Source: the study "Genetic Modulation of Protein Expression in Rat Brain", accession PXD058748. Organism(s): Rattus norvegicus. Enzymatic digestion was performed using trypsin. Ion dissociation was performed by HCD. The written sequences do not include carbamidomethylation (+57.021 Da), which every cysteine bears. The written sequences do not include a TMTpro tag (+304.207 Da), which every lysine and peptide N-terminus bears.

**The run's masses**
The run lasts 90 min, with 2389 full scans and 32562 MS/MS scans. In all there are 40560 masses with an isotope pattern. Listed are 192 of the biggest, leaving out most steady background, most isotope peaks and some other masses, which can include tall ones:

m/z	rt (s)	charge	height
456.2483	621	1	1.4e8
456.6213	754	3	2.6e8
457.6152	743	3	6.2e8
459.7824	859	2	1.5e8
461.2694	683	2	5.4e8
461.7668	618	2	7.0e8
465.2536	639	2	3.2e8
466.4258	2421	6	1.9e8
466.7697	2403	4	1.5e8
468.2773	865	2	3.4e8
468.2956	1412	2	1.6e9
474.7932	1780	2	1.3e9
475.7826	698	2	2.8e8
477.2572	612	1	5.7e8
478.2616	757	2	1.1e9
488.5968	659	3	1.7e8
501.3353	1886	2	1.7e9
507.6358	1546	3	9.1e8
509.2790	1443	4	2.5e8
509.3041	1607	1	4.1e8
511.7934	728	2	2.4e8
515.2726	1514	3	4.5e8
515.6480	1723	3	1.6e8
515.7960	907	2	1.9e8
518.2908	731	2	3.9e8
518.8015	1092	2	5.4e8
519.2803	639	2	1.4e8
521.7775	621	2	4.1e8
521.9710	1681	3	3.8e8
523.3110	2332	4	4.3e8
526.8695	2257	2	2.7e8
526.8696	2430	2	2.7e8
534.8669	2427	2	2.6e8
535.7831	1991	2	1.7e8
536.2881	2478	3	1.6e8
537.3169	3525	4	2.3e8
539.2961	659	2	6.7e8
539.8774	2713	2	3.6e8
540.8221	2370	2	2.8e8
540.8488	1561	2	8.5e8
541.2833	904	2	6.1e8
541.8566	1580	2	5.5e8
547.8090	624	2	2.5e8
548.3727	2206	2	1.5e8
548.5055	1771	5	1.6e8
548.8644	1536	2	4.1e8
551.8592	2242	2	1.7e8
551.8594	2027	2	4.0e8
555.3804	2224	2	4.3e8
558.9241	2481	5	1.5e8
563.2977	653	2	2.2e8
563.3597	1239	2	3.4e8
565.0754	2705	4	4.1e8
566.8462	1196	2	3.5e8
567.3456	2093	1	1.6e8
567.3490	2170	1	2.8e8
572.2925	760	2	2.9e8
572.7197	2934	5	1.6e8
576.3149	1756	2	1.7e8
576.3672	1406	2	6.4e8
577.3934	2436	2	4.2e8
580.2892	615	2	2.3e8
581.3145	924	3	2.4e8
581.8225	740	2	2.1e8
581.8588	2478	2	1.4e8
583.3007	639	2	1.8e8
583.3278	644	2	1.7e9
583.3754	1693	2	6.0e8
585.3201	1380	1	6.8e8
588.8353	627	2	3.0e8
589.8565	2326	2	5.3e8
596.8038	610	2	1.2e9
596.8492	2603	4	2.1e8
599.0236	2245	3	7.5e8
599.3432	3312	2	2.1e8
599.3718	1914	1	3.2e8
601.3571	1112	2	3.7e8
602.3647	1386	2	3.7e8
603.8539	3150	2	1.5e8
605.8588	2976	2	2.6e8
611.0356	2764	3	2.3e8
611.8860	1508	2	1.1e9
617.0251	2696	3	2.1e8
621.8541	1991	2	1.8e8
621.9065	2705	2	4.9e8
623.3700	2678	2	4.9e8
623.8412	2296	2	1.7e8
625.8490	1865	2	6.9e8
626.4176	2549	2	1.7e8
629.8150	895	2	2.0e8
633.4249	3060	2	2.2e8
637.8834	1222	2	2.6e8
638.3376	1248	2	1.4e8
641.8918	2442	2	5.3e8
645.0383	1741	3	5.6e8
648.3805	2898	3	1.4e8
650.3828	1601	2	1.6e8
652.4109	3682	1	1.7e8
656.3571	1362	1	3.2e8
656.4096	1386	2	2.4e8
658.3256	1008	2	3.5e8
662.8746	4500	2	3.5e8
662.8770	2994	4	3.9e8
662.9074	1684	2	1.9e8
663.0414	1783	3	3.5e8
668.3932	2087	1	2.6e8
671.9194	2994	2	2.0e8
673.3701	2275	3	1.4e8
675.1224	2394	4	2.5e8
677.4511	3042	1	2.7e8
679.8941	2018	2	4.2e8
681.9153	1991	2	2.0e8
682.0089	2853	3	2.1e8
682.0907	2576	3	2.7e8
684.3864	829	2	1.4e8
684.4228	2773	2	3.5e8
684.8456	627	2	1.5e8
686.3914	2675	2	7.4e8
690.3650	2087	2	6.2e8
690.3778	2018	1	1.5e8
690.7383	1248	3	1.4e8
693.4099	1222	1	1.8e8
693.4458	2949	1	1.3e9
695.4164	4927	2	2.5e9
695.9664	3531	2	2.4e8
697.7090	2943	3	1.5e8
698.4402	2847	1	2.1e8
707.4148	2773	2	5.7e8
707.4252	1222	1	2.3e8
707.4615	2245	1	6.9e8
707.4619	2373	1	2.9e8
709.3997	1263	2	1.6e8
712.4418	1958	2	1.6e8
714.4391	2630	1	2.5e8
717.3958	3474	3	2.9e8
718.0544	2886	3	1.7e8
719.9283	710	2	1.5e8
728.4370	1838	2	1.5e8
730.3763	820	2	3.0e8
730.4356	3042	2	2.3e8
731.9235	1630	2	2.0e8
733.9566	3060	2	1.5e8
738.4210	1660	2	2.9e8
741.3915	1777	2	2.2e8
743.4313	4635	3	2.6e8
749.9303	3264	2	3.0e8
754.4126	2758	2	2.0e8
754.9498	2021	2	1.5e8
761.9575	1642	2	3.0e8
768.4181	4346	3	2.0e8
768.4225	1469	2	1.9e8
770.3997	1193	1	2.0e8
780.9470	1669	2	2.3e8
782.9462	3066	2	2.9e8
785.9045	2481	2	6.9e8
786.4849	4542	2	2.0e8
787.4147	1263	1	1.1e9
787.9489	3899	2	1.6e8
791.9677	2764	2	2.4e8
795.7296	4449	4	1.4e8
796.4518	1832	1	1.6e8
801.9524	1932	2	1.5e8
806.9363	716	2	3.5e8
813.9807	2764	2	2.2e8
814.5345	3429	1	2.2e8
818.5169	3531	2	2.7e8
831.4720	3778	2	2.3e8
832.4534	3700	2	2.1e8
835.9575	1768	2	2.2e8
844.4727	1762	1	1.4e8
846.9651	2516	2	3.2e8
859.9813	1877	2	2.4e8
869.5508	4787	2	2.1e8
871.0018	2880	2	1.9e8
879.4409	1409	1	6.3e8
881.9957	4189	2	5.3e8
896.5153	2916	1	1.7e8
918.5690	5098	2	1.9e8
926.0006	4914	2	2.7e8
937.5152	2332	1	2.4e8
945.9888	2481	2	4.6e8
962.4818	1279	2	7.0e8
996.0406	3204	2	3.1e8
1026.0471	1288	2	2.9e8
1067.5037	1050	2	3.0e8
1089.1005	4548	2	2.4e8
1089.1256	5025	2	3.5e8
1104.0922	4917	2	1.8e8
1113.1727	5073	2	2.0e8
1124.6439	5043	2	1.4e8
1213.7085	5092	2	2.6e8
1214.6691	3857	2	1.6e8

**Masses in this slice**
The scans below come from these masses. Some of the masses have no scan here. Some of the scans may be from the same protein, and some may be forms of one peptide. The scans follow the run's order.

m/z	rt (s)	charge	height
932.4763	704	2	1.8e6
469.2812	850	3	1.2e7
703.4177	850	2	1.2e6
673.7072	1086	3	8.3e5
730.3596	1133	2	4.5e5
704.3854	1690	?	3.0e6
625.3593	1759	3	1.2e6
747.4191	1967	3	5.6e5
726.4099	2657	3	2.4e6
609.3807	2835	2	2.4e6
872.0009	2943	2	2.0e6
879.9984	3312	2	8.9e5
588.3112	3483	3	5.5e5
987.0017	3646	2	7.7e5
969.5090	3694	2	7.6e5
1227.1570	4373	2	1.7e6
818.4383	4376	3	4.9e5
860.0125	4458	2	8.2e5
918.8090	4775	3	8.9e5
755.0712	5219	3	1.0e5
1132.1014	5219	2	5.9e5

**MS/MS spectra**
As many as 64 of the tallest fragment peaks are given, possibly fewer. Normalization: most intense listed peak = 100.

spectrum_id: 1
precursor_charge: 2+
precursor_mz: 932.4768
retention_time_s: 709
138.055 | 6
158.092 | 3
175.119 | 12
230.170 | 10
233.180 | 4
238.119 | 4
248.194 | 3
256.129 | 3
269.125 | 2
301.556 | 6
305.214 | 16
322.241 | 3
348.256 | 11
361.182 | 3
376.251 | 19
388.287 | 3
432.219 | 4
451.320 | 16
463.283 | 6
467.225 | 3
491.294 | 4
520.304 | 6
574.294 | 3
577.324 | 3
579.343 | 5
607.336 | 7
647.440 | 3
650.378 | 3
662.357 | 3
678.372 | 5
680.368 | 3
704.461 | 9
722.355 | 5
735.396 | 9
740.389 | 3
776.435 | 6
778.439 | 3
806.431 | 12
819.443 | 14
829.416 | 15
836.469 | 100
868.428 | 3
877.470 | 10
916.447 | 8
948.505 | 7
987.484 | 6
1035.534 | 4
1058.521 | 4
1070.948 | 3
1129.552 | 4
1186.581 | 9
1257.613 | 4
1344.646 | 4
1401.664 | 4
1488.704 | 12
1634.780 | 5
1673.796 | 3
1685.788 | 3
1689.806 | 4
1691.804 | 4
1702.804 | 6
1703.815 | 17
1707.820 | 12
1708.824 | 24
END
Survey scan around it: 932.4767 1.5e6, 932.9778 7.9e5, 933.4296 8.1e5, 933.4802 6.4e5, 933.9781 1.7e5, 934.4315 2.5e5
Best hit: ASGSAGAAASPSAAAAGER
Reliability: 99%
Other possibilities: none
Ions assigned:
158.092 → y1-NH3
175.119 → y1
238.119 → internal ASP-H2O
256.129 → internal ASP
305.214 → cleaved tag
348.256 → a1
361.182 → y3
376.251 → b1
432.219 → y4
463.283 → b2
520.304 → b3
574.294 → y6
579.343 → a4
607.336 → b4
650.378 → a5
678.372 → b5
735.396 → b6
778.439 → a7
806.431 → b7
829.416 → y9
877.470 → b8
916.447 → y10
948.505 → b9
987.484 → y11
1035.534 → b10
1058.521 → y12
1129.552 → y13
1186.581 → y14
1257.613 → y15
1344.646 → y16
1401.664 → y17
1488.704 → y18

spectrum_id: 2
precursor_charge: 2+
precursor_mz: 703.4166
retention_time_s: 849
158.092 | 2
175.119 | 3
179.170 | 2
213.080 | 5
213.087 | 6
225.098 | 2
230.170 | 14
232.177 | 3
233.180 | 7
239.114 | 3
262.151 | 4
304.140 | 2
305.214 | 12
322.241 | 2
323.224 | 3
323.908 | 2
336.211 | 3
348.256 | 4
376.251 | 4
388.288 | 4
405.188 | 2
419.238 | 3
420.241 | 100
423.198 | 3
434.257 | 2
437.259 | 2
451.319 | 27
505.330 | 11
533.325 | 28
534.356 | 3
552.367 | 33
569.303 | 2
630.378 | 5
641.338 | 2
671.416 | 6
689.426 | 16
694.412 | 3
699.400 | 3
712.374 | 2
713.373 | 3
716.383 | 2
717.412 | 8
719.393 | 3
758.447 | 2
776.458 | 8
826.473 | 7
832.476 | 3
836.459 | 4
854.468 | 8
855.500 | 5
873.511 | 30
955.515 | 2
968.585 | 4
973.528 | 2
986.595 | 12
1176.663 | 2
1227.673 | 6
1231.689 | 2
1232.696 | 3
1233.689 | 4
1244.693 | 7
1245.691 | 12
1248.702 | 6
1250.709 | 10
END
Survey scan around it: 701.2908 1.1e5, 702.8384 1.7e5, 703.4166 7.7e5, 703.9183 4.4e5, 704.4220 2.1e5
Best hit: DLPSHTK
Reliability: 99%
Other possibilities: none
Ions assigned:
225.098 → internal SH
239.114 → internal HT
305.214 → cleaved tag
420.241 → b1
423.198 → internal PSHT
437.259 → y5 2+
451.319 → y1
505.330 → a2
533.325 → b2
534.356 → y2-H2O
552.367 → y2
630.378 → b3
671.416 → y3-H2O
689.426 → y3
694.412 → precursor-H2O 2+
699.400 → b4-H2O
717.412 → b4
758.447 → y4-H2O
776.458 → y4
826.473 → a5
836.459 → b5-H2O
854.468 → b5
855.500 → y5-H2O
873.511 → y5
955.515 → b6
968.585 → y6-H2O
986.595 → y6

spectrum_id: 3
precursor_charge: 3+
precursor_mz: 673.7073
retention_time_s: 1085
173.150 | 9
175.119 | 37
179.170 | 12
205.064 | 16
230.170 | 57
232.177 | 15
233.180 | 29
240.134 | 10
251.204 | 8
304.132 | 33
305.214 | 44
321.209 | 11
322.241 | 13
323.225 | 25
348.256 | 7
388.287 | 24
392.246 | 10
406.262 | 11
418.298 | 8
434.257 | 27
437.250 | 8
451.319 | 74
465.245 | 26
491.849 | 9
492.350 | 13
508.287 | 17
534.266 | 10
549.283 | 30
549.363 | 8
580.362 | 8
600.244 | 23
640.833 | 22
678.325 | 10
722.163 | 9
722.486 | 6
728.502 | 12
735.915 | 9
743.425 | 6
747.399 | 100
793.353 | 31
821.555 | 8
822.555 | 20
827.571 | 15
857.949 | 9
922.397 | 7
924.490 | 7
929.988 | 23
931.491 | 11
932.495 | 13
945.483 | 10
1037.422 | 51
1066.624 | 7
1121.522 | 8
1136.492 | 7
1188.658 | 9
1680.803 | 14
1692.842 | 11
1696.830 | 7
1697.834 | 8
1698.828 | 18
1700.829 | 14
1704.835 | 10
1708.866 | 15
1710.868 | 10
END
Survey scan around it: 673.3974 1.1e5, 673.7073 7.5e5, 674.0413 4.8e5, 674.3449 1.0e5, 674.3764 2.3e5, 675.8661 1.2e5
Best hit: EDEDEDVKK
Reliability: 99%
Other possibilities: none
Ions assigned:
305.214 → cleaved tag
406.262 → a1
434.257 → b1
451.319 → y1
491.849 → y3 2+
549.283 → b2
549.363 → y4 2+
678.325 → b3
735.915 → y7 2+
793.353 → b4
922.397 → b5
1037.422 → b6
1136.492 → b7

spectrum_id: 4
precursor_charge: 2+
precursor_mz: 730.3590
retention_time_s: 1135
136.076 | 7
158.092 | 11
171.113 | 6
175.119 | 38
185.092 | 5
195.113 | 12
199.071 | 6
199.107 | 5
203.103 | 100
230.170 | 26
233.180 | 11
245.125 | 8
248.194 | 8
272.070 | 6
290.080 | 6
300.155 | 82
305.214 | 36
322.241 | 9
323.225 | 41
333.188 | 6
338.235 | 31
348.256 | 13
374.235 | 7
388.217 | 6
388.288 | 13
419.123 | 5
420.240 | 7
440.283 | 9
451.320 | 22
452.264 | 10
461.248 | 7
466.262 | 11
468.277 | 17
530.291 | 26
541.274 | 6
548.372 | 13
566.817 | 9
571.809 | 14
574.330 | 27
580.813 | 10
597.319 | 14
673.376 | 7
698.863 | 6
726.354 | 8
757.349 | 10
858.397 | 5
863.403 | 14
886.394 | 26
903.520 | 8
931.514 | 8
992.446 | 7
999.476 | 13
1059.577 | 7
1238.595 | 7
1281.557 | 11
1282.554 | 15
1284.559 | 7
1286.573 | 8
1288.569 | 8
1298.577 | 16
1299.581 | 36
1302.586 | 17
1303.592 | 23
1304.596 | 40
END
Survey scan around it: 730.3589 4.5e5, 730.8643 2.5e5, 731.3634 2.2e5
Best hit: YECEIQASR
Reliability: 99%
Other possibilities: none
Ions assigned:
136.076 → imm(Y)
158.092 → y1-NH3
175.119 → y1
245.125 → y2-NH3
305.214 → cleaved tag
333.188 → y3
419.123 → internal ECE
440.283 → a1
461.248 → y4
468.277 → b1
574.330 → y5
597.319 → b2
757.349 → b3
858.397 → a4
863.403 → y7
886.394 → b4
992.446 → y8
999.476 → b5

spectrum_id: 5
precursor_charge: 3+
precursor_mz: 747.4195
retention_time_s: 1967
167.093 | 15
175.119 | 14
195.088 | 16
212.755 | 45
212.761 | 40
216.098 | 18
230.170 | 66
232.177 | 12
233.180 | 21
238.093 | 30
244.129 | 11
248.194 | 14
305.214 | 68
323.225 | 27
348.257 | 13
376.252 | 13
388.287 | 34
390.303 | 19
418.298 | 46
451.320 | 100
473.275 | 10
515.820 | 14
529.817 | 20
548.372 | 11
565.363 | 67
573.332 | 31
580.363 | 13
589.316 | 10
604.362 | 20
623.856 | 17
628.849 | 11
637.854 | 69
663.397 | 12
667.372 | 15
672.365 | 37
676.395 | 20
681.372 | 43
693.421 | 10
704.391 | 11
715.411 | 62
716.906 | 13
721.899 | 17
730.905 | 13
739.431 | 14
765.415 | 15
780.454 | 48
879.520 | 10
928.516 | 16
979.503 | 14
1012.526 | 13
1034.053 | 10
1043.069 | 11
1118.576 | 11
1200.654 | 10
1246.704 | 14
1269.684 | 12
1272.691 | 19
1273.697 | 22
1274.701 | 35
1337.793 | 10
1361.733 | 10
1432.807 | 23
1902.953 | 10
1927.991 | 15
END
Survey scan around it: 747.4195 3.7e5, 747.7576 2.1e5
Best hit: LRENQLSESVSQNK
Reliability: 99%
Other possibilities: none
Ions assigned:
216.098 → internal SQ
305.214 → cleaved tag
390.303 → a1
418.298 → b1
451.320 → y1
473.275 → b5 2+
529.817 → b6 2+
565.363 → y2
573.332 → b7 2+
628.849 → b8-H2O 2+
637.854 → b8 2+
672.365 → b9-H2O 2+
676.395 → y3-NH3
681.372 → b9 2+
693.421 → y3
721.899 → b10-H2O 2+
730.905 → b10 2+
765.415 → b11-H2O 2+
780.454 → y4
879.520 → y5
928.516 → b5-NH3
1246.704 → a8
1274.701 → b8
1361.733 → b9

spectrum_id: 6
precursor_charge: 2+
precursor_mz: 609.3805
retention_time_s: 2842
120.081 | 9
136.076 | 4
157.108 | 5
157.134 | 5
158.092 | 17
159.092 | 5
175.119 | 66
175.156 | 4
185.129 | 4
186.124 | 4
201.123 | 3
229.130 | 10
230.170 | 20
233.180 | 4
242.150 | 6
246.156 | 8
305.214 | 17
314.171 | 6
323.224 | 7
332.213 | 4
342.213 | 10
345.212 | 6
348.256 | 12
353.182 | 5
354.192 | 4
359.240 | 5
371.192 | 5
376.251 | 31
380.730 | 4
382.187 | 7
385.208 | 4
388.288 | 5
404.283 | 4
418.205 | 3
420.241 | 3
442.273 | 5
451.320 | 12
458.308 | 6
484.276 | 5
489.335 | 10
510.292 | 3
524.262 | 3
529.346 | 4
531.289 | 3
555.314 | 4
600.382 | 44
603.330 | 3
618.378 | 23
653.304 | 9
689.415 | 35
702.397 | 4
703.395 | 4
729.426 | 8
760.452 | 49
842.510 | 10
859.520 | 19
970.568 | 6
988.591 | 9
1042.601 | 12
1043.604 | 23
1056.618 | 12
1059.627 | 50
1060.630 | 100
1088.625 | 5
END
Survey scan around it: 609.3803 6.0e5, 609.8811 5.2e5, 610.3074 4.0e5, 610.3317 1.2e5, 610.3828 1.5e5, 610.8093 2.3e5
Best hit: AIEAAVLAR
Reliability: 99%
Other possibilities: none
Ions assigned:
157.108 → y1-H2O
157.134 → internal LA-CO
158.092 → y1-NH3
175.119 → y1
185.129 → internal LA
229.130 → y2-NH3
242.150 → internal AAV
246.156 → y2
305.214 → cleaved tag
314.171 → internal IEA
342.213 → y3-NH3
348.256 → a1
359.240 → y3
371.192 → internal EAAV
376.251 → b1
385.208 → internal IEAA
458.308 → y4
489.335 → b2
529.346 → y5
600.382 → y6
618.378 → b3
689.415 → b4
729.426 → y7
760.452 → b5
842.510 → y8
859.520 → b6

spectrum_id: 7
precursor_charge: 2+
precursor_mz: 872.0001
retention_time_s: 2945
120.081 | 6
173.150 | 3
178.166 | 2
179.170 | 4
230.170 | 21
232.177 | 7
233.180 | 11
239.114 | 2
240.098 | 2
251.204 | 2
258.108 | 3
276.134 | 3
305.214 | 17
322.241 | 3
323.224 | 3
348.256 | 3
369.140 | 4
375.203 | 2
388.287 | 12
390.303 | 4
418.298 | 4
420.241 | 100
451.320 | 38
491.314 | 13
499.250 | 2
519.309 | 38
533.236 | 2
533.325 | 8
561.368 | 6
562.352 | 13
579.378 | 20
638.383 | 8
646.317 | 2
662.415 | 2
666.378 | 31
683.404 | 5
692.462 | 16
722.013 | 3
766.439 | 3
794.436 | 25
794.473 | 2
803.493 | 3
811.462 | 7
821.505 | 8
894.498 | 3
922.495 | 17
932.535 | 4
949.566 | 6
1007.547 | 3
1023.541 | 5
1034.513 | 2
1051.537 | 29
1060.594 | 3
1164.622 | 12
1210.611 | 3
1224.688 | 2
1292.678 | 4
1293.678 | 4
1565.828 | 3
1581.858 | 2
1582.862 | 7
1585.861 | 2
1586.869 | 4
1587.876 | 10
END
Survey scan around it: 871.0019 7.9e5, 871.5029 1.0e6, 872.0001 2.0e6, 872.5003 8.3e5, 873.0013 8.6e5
Best hit: DVFQQEIQK
Reliability: 99%
Other possibilities: none
Ions assigned:
120.081 → imm(F)
240.098 → internal QE-H2O
258.108 → internal QE
276.134 → internal FQ
305.214 → cleaved tag
375.203 → internal VFQ
420.241 → b1
451.320 → y1
491.314 → a2
499.250 → internal QQEI
519.309 → b2
533.236 → internal FQQE
561.368 → y2-H2O
562.352 → y2-NH3
579.378 → y2
638.383 → a3
666.378 → b3
692.462 → y3
766.439 → a4
794.436 → b4
803.493 → y4-H2O
821.505 → y4
894.498 → a5
922.495 → b5
932.535 → y5-NH3
949.566 → y5
1023.541 → a6
1034.513 → b6-NH3
1051.537 → b6
1060.594 → y6-NH3
1164.622 → b7
1224.688 → y7
1292.678 → b8
1293.678 → b8 isotope

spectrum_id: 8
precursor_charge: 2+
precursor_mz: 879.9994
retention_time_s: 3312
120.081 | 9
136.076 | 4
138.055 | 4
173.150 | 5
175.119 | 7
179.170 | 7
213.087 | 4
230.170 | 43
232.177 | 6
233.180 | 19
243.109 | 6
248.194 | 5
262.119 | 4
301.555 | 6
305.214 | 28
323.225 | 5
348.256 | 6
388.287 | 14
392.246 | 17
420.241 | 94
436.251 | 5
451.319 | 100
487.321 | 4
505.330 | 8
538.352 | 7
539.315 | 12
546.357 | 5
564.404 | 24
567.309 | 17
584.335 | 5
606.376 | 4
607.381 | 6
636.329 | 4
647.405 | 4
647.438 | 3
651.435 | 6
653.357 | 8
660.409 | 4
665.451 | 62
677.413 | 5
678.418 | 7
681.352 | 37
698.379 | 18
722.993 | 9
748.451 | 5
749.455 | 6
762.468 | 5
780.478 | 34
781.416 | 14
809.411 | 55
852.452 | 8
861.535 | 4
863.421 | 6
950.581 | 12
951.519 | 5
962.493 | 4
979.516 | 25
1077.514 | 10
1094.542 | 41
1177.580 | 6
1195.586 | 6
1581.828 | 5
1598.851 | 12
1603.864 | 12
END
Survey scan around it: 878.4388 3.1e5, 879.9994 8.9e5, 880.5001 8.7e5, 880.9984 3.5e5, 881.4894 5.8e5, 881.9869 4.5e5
Best hit: DFNQAVDTLK
Reliability: 99%
Other possibilities: none
Ions assigned:
120.081 → imm(F)
243.109 → internal NQ
262.119 → internal FN
305.214 → cleaved tag
392.246 → a1
420.241 → b1
451.319 → y1
539.315 → a2
564.404 → y2
567.309 → b2
647.438 → y3-H2O
653.357 → a3
665.451 → y3
681.352 → b3
762.468 → y4-H2O
780.478 → y4
781.416 → a4
809.411 → b4
861.535 → y5-H2O
863.421 → b5-NH3
950.581 → y6
951.519 → a6
962.493 → b6-NH3
979.516 → b6
1077.514 → b7-NH3
1094.542 → b7
1177.580 → b8-H2O
1195.586 → b8

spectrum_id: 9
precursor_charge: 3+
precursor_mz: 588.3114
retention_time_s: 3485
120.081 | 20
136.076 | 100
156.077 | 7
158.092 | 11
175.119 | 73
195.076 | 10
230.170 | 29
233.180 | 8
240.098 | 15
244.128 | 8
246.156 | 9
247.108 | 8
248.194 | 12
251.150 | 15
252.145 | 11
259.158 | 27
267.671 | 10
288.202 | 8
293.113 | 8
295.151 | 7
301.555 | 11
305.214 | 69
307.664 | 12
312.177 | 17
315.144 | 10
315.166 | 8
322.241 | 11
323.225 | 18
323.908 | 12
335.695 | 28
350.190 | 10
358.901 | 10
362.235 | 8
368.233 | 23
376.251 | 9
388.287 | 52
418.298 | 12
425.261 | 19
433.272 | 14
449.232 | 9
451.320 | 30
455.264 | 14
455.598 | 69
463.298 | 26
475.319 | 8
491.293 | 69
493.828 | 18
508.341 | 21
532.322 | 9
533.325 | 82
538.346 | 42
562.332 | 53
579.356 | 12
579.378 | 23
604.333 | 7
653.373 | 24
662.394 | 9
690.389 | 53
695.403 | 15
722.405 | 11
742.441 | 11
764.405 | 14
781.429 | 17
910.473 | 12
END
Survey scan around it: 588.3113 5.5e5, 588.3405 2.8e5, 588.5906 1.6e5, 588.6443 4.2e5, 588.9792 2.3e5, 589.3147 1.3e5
Best hit: WAQYEQDLLHR
Reliability: 99%
Other possibilities: none
Ions assigned:
136.076 → imm(Y)
158.092 → y1-NH3
175.119 → y1
295.151 → y2-NH3
305.214 → cleaved tag
312.177 → y2
425.261 → y3
463.298 → a1
491.293 → b1
538.346 → y4
562.332 → b2
653.373 → y5
662.394 → a3
690.389 → b3
764.405 → y6-NH3
781.429 → y6
910.473 → y7

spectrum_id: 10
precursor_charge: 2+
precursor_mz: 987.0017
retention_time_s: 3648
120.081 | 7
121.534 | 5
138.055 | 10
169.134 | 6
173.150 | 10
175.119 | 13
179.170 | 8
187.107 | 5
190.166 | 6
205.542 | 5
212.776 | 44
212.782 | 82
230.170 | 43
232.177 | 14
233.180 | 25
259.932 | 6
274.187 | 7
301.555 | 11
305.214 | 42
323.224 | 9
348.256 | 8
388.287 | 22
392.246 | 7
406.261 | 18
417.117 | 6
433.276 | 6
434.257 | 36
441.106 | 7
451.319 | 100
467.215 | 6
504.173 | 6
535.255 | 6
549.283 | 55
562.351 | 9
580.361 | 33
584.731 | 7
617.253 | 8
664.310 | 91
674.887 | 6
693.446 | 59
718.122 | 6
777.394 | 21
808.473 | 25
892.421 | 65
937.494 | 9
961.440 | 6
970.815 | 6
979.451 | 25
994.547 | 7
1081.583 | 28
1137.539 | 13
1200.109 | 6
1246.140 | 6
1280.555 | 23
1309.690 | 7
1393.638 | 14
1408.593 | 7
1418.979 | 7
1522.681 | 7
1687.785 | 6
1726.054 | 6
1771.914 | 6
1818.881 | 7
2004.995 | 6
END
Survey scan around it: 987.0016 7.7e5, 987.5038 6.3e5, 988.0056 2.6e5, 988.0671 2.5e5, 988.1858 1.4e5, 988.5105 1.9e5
Best hit: EDDLDSWDLEK
Reliability: 99%
Other possibilities: none
Ions assigned:
305.214 → cleaved tag
406.261 → a1
434.257 → b1
451.319 → y1
504.173 → internal DSWD
549.283 → b2
562.351 → y2-H2O
580.361 → y2
664.310 → b3
693.446 → y3
777.394 → b4
808.473 → y4
892.421 → b5
961.440 → b6-H2O
979.451 → b6
994.547 → y5
1081.583 → y6
1280.555 → b8
1309.690 → y8
1393.638 → b9
1522.681 → b10

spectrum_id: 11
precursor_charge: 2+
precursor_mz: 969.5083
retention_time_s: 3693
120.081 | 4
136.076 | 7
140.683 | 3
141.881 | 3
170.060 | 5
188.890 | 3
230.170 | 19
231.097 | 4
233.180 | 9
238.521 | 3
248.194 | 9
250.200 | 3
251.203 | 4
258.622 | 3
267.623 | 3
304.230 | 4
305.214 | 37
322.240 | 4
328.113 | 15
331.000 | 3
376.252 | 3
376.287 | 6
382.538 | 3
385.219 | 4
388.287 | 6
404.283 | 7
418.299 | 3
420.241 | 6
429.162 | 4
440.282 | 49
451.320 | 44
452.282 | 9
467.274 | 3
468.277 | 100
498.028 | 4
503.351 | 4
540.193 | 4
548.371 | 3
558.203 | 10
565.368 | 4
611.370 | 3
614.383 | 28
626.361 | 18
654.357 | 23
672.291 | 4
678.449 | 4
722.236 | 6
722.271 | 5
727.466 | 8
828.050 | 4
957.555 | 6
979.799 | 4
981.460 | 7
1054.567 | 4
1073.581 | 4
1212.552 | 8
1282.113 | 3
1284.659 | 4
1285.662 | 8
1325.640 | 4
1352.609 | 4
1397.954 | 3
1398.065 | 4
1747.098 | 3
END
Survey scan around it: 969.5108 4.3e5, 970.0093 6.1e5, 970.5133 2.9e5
Best hit: YWPDDTEIYK
Reliability: 98%
Other possibilities: none
Ions assigned:
136.076 → imm(Y)
231.097 → internal TE
305.214 → cleaved tag
328.113 → internal PDD
429.162 → internal PDDT
440.282 → a1
451.320 → y1
468.277 → b1
558.203 → internal PDDTE
614.383 → y2
626.361 → a2
654.357 → b2
727.466 → y3
957.555 → y5
981.460 → b5
1054.567 → y6-H2O
1284.659 → y8

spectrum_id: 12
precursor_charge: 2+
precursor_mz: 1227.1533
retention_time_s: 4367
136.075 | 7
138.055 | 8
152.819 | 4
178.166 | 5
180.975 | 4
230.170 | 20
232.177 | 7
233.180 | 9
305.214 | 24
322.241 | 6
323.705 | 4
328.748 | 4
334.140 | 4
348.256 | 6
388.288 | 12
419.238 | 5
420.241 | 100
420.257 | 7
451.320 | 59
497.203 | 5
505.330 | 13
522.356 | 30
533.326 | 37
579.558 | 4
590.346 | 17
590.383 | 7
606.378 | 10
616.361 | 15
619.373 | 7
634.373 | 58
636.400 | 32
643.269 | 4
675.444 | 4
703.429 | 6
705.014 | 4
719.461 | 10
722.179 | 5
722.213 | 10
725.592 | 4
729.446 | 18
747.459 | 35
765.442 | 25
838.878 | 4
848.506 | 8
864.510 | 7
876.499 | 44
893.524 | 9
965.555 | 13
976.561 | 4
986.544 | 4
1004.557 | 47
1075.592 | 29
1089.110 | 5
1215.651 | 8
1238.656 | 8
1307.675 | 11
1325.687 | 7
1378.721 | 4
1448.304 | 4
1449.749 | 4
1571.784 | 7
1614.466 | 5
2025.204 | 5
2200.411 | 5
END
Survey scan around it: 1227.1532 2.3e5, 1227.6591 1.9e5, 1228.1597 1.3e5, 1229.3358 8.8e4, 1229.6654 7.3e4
Best hit: DLTLEQAYSYTVENAK
Reliability: 99%
Other possibilities: none
Ions assigned:
136.075 → imm(Y)
305.214 → cleaved tag
420.241 → b1
451.320 → y1
505.330 → a2
522.356 → y2
533.326 → b2
606.378 → a3
616.361 → b3-H2O
619.373 → y3-NH3
634.373 → b3
636.400 → y3
719.461 → a4
729.446 → b4-H2O
747.459 → b4
765.442 → y4
848.506 → a5
864.510 → y5
876.499 → b5
965.555 → y6
976.561 → a6
986.544 → b6-H2O
1004.557 → b6
1075.592 → b7
1215.651 → y8
1238.656 → b8
1307.675 → b9-H2O
1325.687 → b9
1378.721 → y9
1449.749 → y10
1571.784 → b11-H2O

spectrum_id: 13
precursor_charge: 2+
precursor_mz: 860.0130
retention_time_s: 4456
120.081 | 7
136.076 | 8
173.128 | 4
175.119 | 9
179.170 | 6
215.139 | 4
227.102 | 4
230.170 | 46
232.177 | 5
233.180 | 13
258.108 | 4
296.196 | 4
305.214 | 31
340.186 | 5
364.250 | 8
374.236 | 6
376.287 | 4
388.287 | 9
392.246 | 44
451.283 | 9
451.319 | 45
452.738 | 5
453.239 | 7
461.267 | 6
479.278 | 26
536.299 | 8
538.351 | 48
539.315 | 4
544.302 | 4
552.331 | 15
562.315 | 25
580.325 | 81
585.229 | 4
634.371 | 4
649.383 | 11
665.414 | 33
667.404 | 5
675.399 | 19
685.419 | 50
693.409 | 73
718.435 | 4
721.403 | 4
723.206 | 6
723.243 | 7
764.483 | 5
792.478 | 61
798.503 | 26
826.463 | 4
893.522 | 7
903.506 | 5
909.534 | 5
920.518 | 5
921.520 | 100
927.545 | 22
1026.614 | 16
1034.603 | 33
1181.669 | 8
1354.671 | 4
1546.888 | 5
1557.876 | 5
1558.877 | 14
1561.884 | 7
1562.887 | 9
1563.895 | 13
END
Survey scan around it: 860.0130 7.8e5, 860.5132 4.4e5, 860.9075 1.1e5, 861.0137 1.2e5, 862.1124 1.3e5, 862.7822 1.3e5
Best hit: SSTIVEIFSK
Reliability: 99%
Other possibilities: none
Ions assigned:
120.081 → imm(F)
215.139 → internal TI
305.214 → cleaved tag
364.250 → a1
392.246 → b1
451.283 → a2
451.319 → y1
461.267 → b2-H2O
479.278 → b2
538.351 → y2
552.331 → a3
562.315 → b3-H2O
580.325 → b3
665.414 → a4
667.404 → y3-H2O
675.399 → b4-H2O
685.419 → y3
693.409 → b4
764.483 → a5
792.478 → b5
798.503 → y4
893.522 → a6
903.506 → b6-H2O
909.534 → y5-H2O
921.520 → b6
927.545 → y5
1026.614 → y6
1034.603 → b7
1181.669 → b8

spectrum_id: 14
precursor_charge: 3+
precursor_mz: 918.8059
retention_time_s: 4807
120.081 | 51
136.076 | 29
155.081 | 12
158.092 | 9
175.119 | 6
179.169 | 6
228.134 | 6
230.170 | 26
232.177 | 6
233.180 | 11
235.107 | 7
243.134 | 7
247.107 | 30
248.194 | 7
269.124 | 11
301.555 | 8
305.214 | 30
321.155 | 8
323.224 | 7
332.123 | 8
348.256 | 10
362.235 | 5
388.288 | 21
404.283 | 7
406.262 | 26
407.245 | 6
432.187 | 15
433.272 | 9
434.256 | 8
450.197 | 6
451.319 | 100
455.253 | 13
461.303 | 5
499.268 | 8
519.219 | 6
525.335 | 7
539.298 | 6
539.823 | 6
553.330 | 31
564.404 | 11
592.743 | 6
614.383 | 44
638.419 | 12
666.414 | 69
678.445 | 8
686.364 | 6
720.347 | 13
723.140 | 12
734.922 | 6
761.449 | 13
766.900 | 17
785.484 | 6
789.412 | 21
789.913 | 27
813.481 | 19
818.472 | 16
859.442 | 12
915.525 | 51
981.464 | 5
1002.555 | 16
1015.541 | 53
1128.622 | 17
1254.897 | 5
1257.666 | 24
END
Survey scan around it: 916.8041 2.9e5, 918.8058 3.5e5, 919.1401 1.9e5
Best hit: TFIFSDLEYM(+15.99)GQSPGFYK
Reliability: 99%
Other possibilities: none
Ions assigned:
120.081 → imm(F)
136.076 → imm(Y)
155.081 → internal PG
235.107 → internal FS
243.134 → internal LE
305.214 → cleaved tag
406.262 → b1
451.319 → y1
525.335 → a2
553.330 → b2
614.383 → y2
638.419 → a3
666.414 → b3
761.449 → y3
785.484 → a4
813.481 → b4
818.472 → y4
915.525 → y5
1002.555 → y6
1015.541 → b6
1128.622 → b7
1257.666 → b8

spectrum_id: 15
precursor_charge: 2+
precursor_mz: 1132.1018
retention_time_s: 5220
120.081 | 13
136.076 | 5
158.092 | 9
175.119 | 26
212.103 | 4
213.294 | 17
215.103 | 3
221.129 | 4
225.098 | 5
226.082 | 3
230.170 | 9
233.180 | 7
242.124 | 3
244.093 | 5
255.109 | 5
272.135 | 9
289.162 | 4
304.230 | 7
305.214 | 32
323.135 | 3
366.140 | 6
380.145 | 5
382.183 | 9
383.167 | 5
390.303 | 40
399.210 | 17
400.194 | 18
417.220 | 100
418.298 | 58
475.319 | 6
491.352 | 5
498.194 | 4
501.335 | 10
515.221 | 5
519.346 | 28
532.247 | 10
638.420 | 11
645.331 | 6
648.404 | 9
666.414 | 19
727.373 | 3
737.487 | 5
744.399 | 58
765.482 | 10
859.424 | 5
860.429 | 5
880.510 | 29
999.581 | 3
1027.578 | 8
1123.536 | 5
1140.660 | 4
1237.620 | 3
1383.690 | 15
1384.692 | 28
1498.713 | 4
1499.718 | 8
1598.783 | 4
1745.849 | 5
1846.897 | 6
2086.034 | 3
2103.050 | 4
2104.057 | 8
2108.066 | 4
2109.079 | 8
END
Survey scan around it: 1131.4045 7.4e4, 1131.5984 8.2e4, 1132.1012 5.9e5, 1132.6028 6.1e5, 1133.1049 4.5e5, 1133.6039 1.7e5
Best hit: LTFVDFLTYDVLDQNR
Reliability: 99%
Other possibilities: none
Ions assigned:
120.081 → imm(F)
136.076 → imm(Y)
158.092 → y1-NH3
175.119 → y1
215.103 → internal VD
244.093 → internal DQ
272.135 → y2-NH3
289.162 → y2
305.214 → cleaved tag
380.145 → internal TYD
390.303 → a1
399.210 → y3-H2O
400.194 → y3-NH3
417.220 → y3
418.298 → b1
491.352 → a2
501.335 → b2-H2O
515.221 → y4-NH3
519.346 → b2
532.247 → y4
638.420 → a3
645.331 → y5
648.404 → b3-H2O
666.414 → b3
727.373 → y6-NH3
737.487 → a4
744.399 → y6
765.482 → b4
859.424 → y7
880.510 → b5
999.581 → a6
1027.578 → b6
1123.536 → y9
1140.660 → b7
1383.690 → y11
1498.713 → y12

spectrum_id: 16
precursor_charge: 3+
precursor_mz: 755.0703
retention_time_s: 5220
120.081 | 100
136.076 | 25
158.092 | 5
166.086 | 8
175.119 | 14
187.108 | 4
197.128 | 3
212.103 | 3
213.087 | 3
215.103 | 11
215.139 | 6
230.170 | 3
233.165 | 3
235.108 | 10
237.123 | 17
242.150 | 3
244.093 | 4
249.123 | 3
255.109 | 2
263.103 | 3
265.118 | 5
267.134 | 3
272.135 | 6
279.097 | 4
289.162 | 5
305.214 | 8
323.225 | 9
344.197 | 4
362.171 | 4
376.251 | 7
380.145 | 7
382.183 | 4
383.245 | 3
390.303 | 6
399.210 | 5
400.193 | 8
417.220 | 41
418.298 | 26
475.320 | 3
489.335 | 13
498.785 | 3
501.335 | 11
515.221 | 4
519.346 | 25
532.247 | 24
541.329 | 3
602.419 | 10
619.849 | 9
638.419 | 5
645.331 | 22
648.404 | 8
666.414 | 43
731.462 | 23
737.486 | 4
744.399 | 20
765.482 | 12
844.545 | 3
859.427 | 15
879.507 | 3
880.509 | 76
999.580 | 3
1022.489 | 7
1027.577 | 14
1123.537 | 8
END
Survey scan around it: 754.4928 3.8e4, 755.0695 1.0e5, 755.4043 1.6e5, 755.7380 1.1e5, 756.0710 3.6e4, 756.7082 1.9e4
Same neutral mass as scan 15, at another charge and at about the same time. Recurring here: that scan's y1, y2, y3, y4, y5, y6, y7 and y9.
Best hit: LTFVDFLTYDVLDQNR
Reliability: 99%
Other possibilities: none
Ions assigned:
120.081 → imm(F)
136.076 → imm(Y)
158.092 → y1-NH3
175.119 → y1
187.108 → internal VD-CO
197.128 → internal LT-H2O
215.103 → internal VD
215.139 → internal LT
235.108 → internal DF-CO
237.123 → internal TY-CO
244.093 → internal DQ
249.123 → internal TF
263.103 → internal DF
265.118 → internal TY
272.135 → y2-NH3
279.097 → internal YD
289.162 → y2
305.214 → cleaved tag
362.171 → internal FVD
380.145 → internal TYD
390.303 → a1
399.210 → y3-H2O
400.193 → y3-NH3
417.220 → y3
418.298 → b1
501.335 → b2-H2O
515.221 → y4-NH3
519.346 → b2
532.247 → y4
638.419 → a3
645.331 → y5
648.404 → b3-H2O
666.414 → b3
737.486 → a4
744.399 → y6
765.482 → b4
859.427 → y7
880.509 → b5
999.580 → a6
1022.489 → y8
1027.577 → b6
1123.537 → y9

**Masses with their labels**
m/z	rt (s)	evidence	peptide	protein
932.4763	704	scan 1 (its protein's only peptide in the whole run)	ASGSAGAAASPSAAAAGER	Stim2 (rests on one peptide)
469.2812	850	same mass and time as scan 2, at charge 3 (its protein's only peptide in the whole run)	DLPSHTK	Cwc15 (rests on one peptide)
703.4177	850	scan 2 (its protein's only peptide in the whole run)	DLPSHTK	Cwc15 (rests on one peptide)
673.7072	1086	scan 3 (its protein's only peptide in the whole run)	EDEDEDVKK	Akap8 (rests on one peptide)
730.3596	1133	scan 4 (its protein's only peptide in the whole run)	YECEIQASR	Brms1l (rests on one peptide)
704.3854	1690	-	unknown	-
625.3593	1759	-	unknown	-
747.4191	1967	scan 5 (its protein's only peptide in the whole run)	LRENQLSESVSQNK	Rundc3b (rests on one peptide)
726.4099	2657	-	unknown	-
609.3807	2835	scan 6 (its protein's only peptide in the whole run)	AIEAAVLAR	Aldh4a1 (rests on one peptide)
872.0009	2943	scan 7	DVFQQEIQK	Akap9
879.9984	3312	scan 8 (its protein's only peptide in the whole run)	DFNQAVDTLK	Ift88 (rests on one peptide)
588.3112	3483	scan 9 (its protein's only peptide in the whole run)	WAQYEQDLLHR	Ppp1r16b (rests on one peptide)
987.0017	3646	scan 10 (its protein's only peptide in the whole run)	EDDLDSWDLEK	C2cd2 (rests on one peptide)
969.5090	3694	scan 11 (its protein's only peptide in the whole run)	YWPDDTEIYK	Ptprm (rests on one peptide)
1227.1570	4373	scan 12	DLTLEQAYSYTVENAK	Wars1
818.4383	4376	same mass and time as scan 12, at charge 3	DLTLEQAYSYTVENAK	Wars1
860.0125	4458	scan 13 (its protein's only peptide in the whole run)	SSTIVEIFSK	Lima1 (rests on one peptide)
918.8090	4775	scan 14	TFIFSDLEYM(+15.99)GQSPGFYK	Wars1
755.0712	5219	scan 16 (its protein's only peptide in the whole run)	LTFVDFLTYDVLDQNR	Gstm5 (rests on one peptide)
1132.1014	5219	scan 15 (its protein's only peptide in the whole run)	LTFVDFLTYDVLDQNR	Gstm5 (rests on one peptide)

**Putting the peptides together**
- Scans 12 and 14: 2 peptides of Tryptophan--tRNA ligase, cytoplasmic (Wars1, Q6P7B0). These scans cover residues 209-224 and 236-253 of its 481 residues.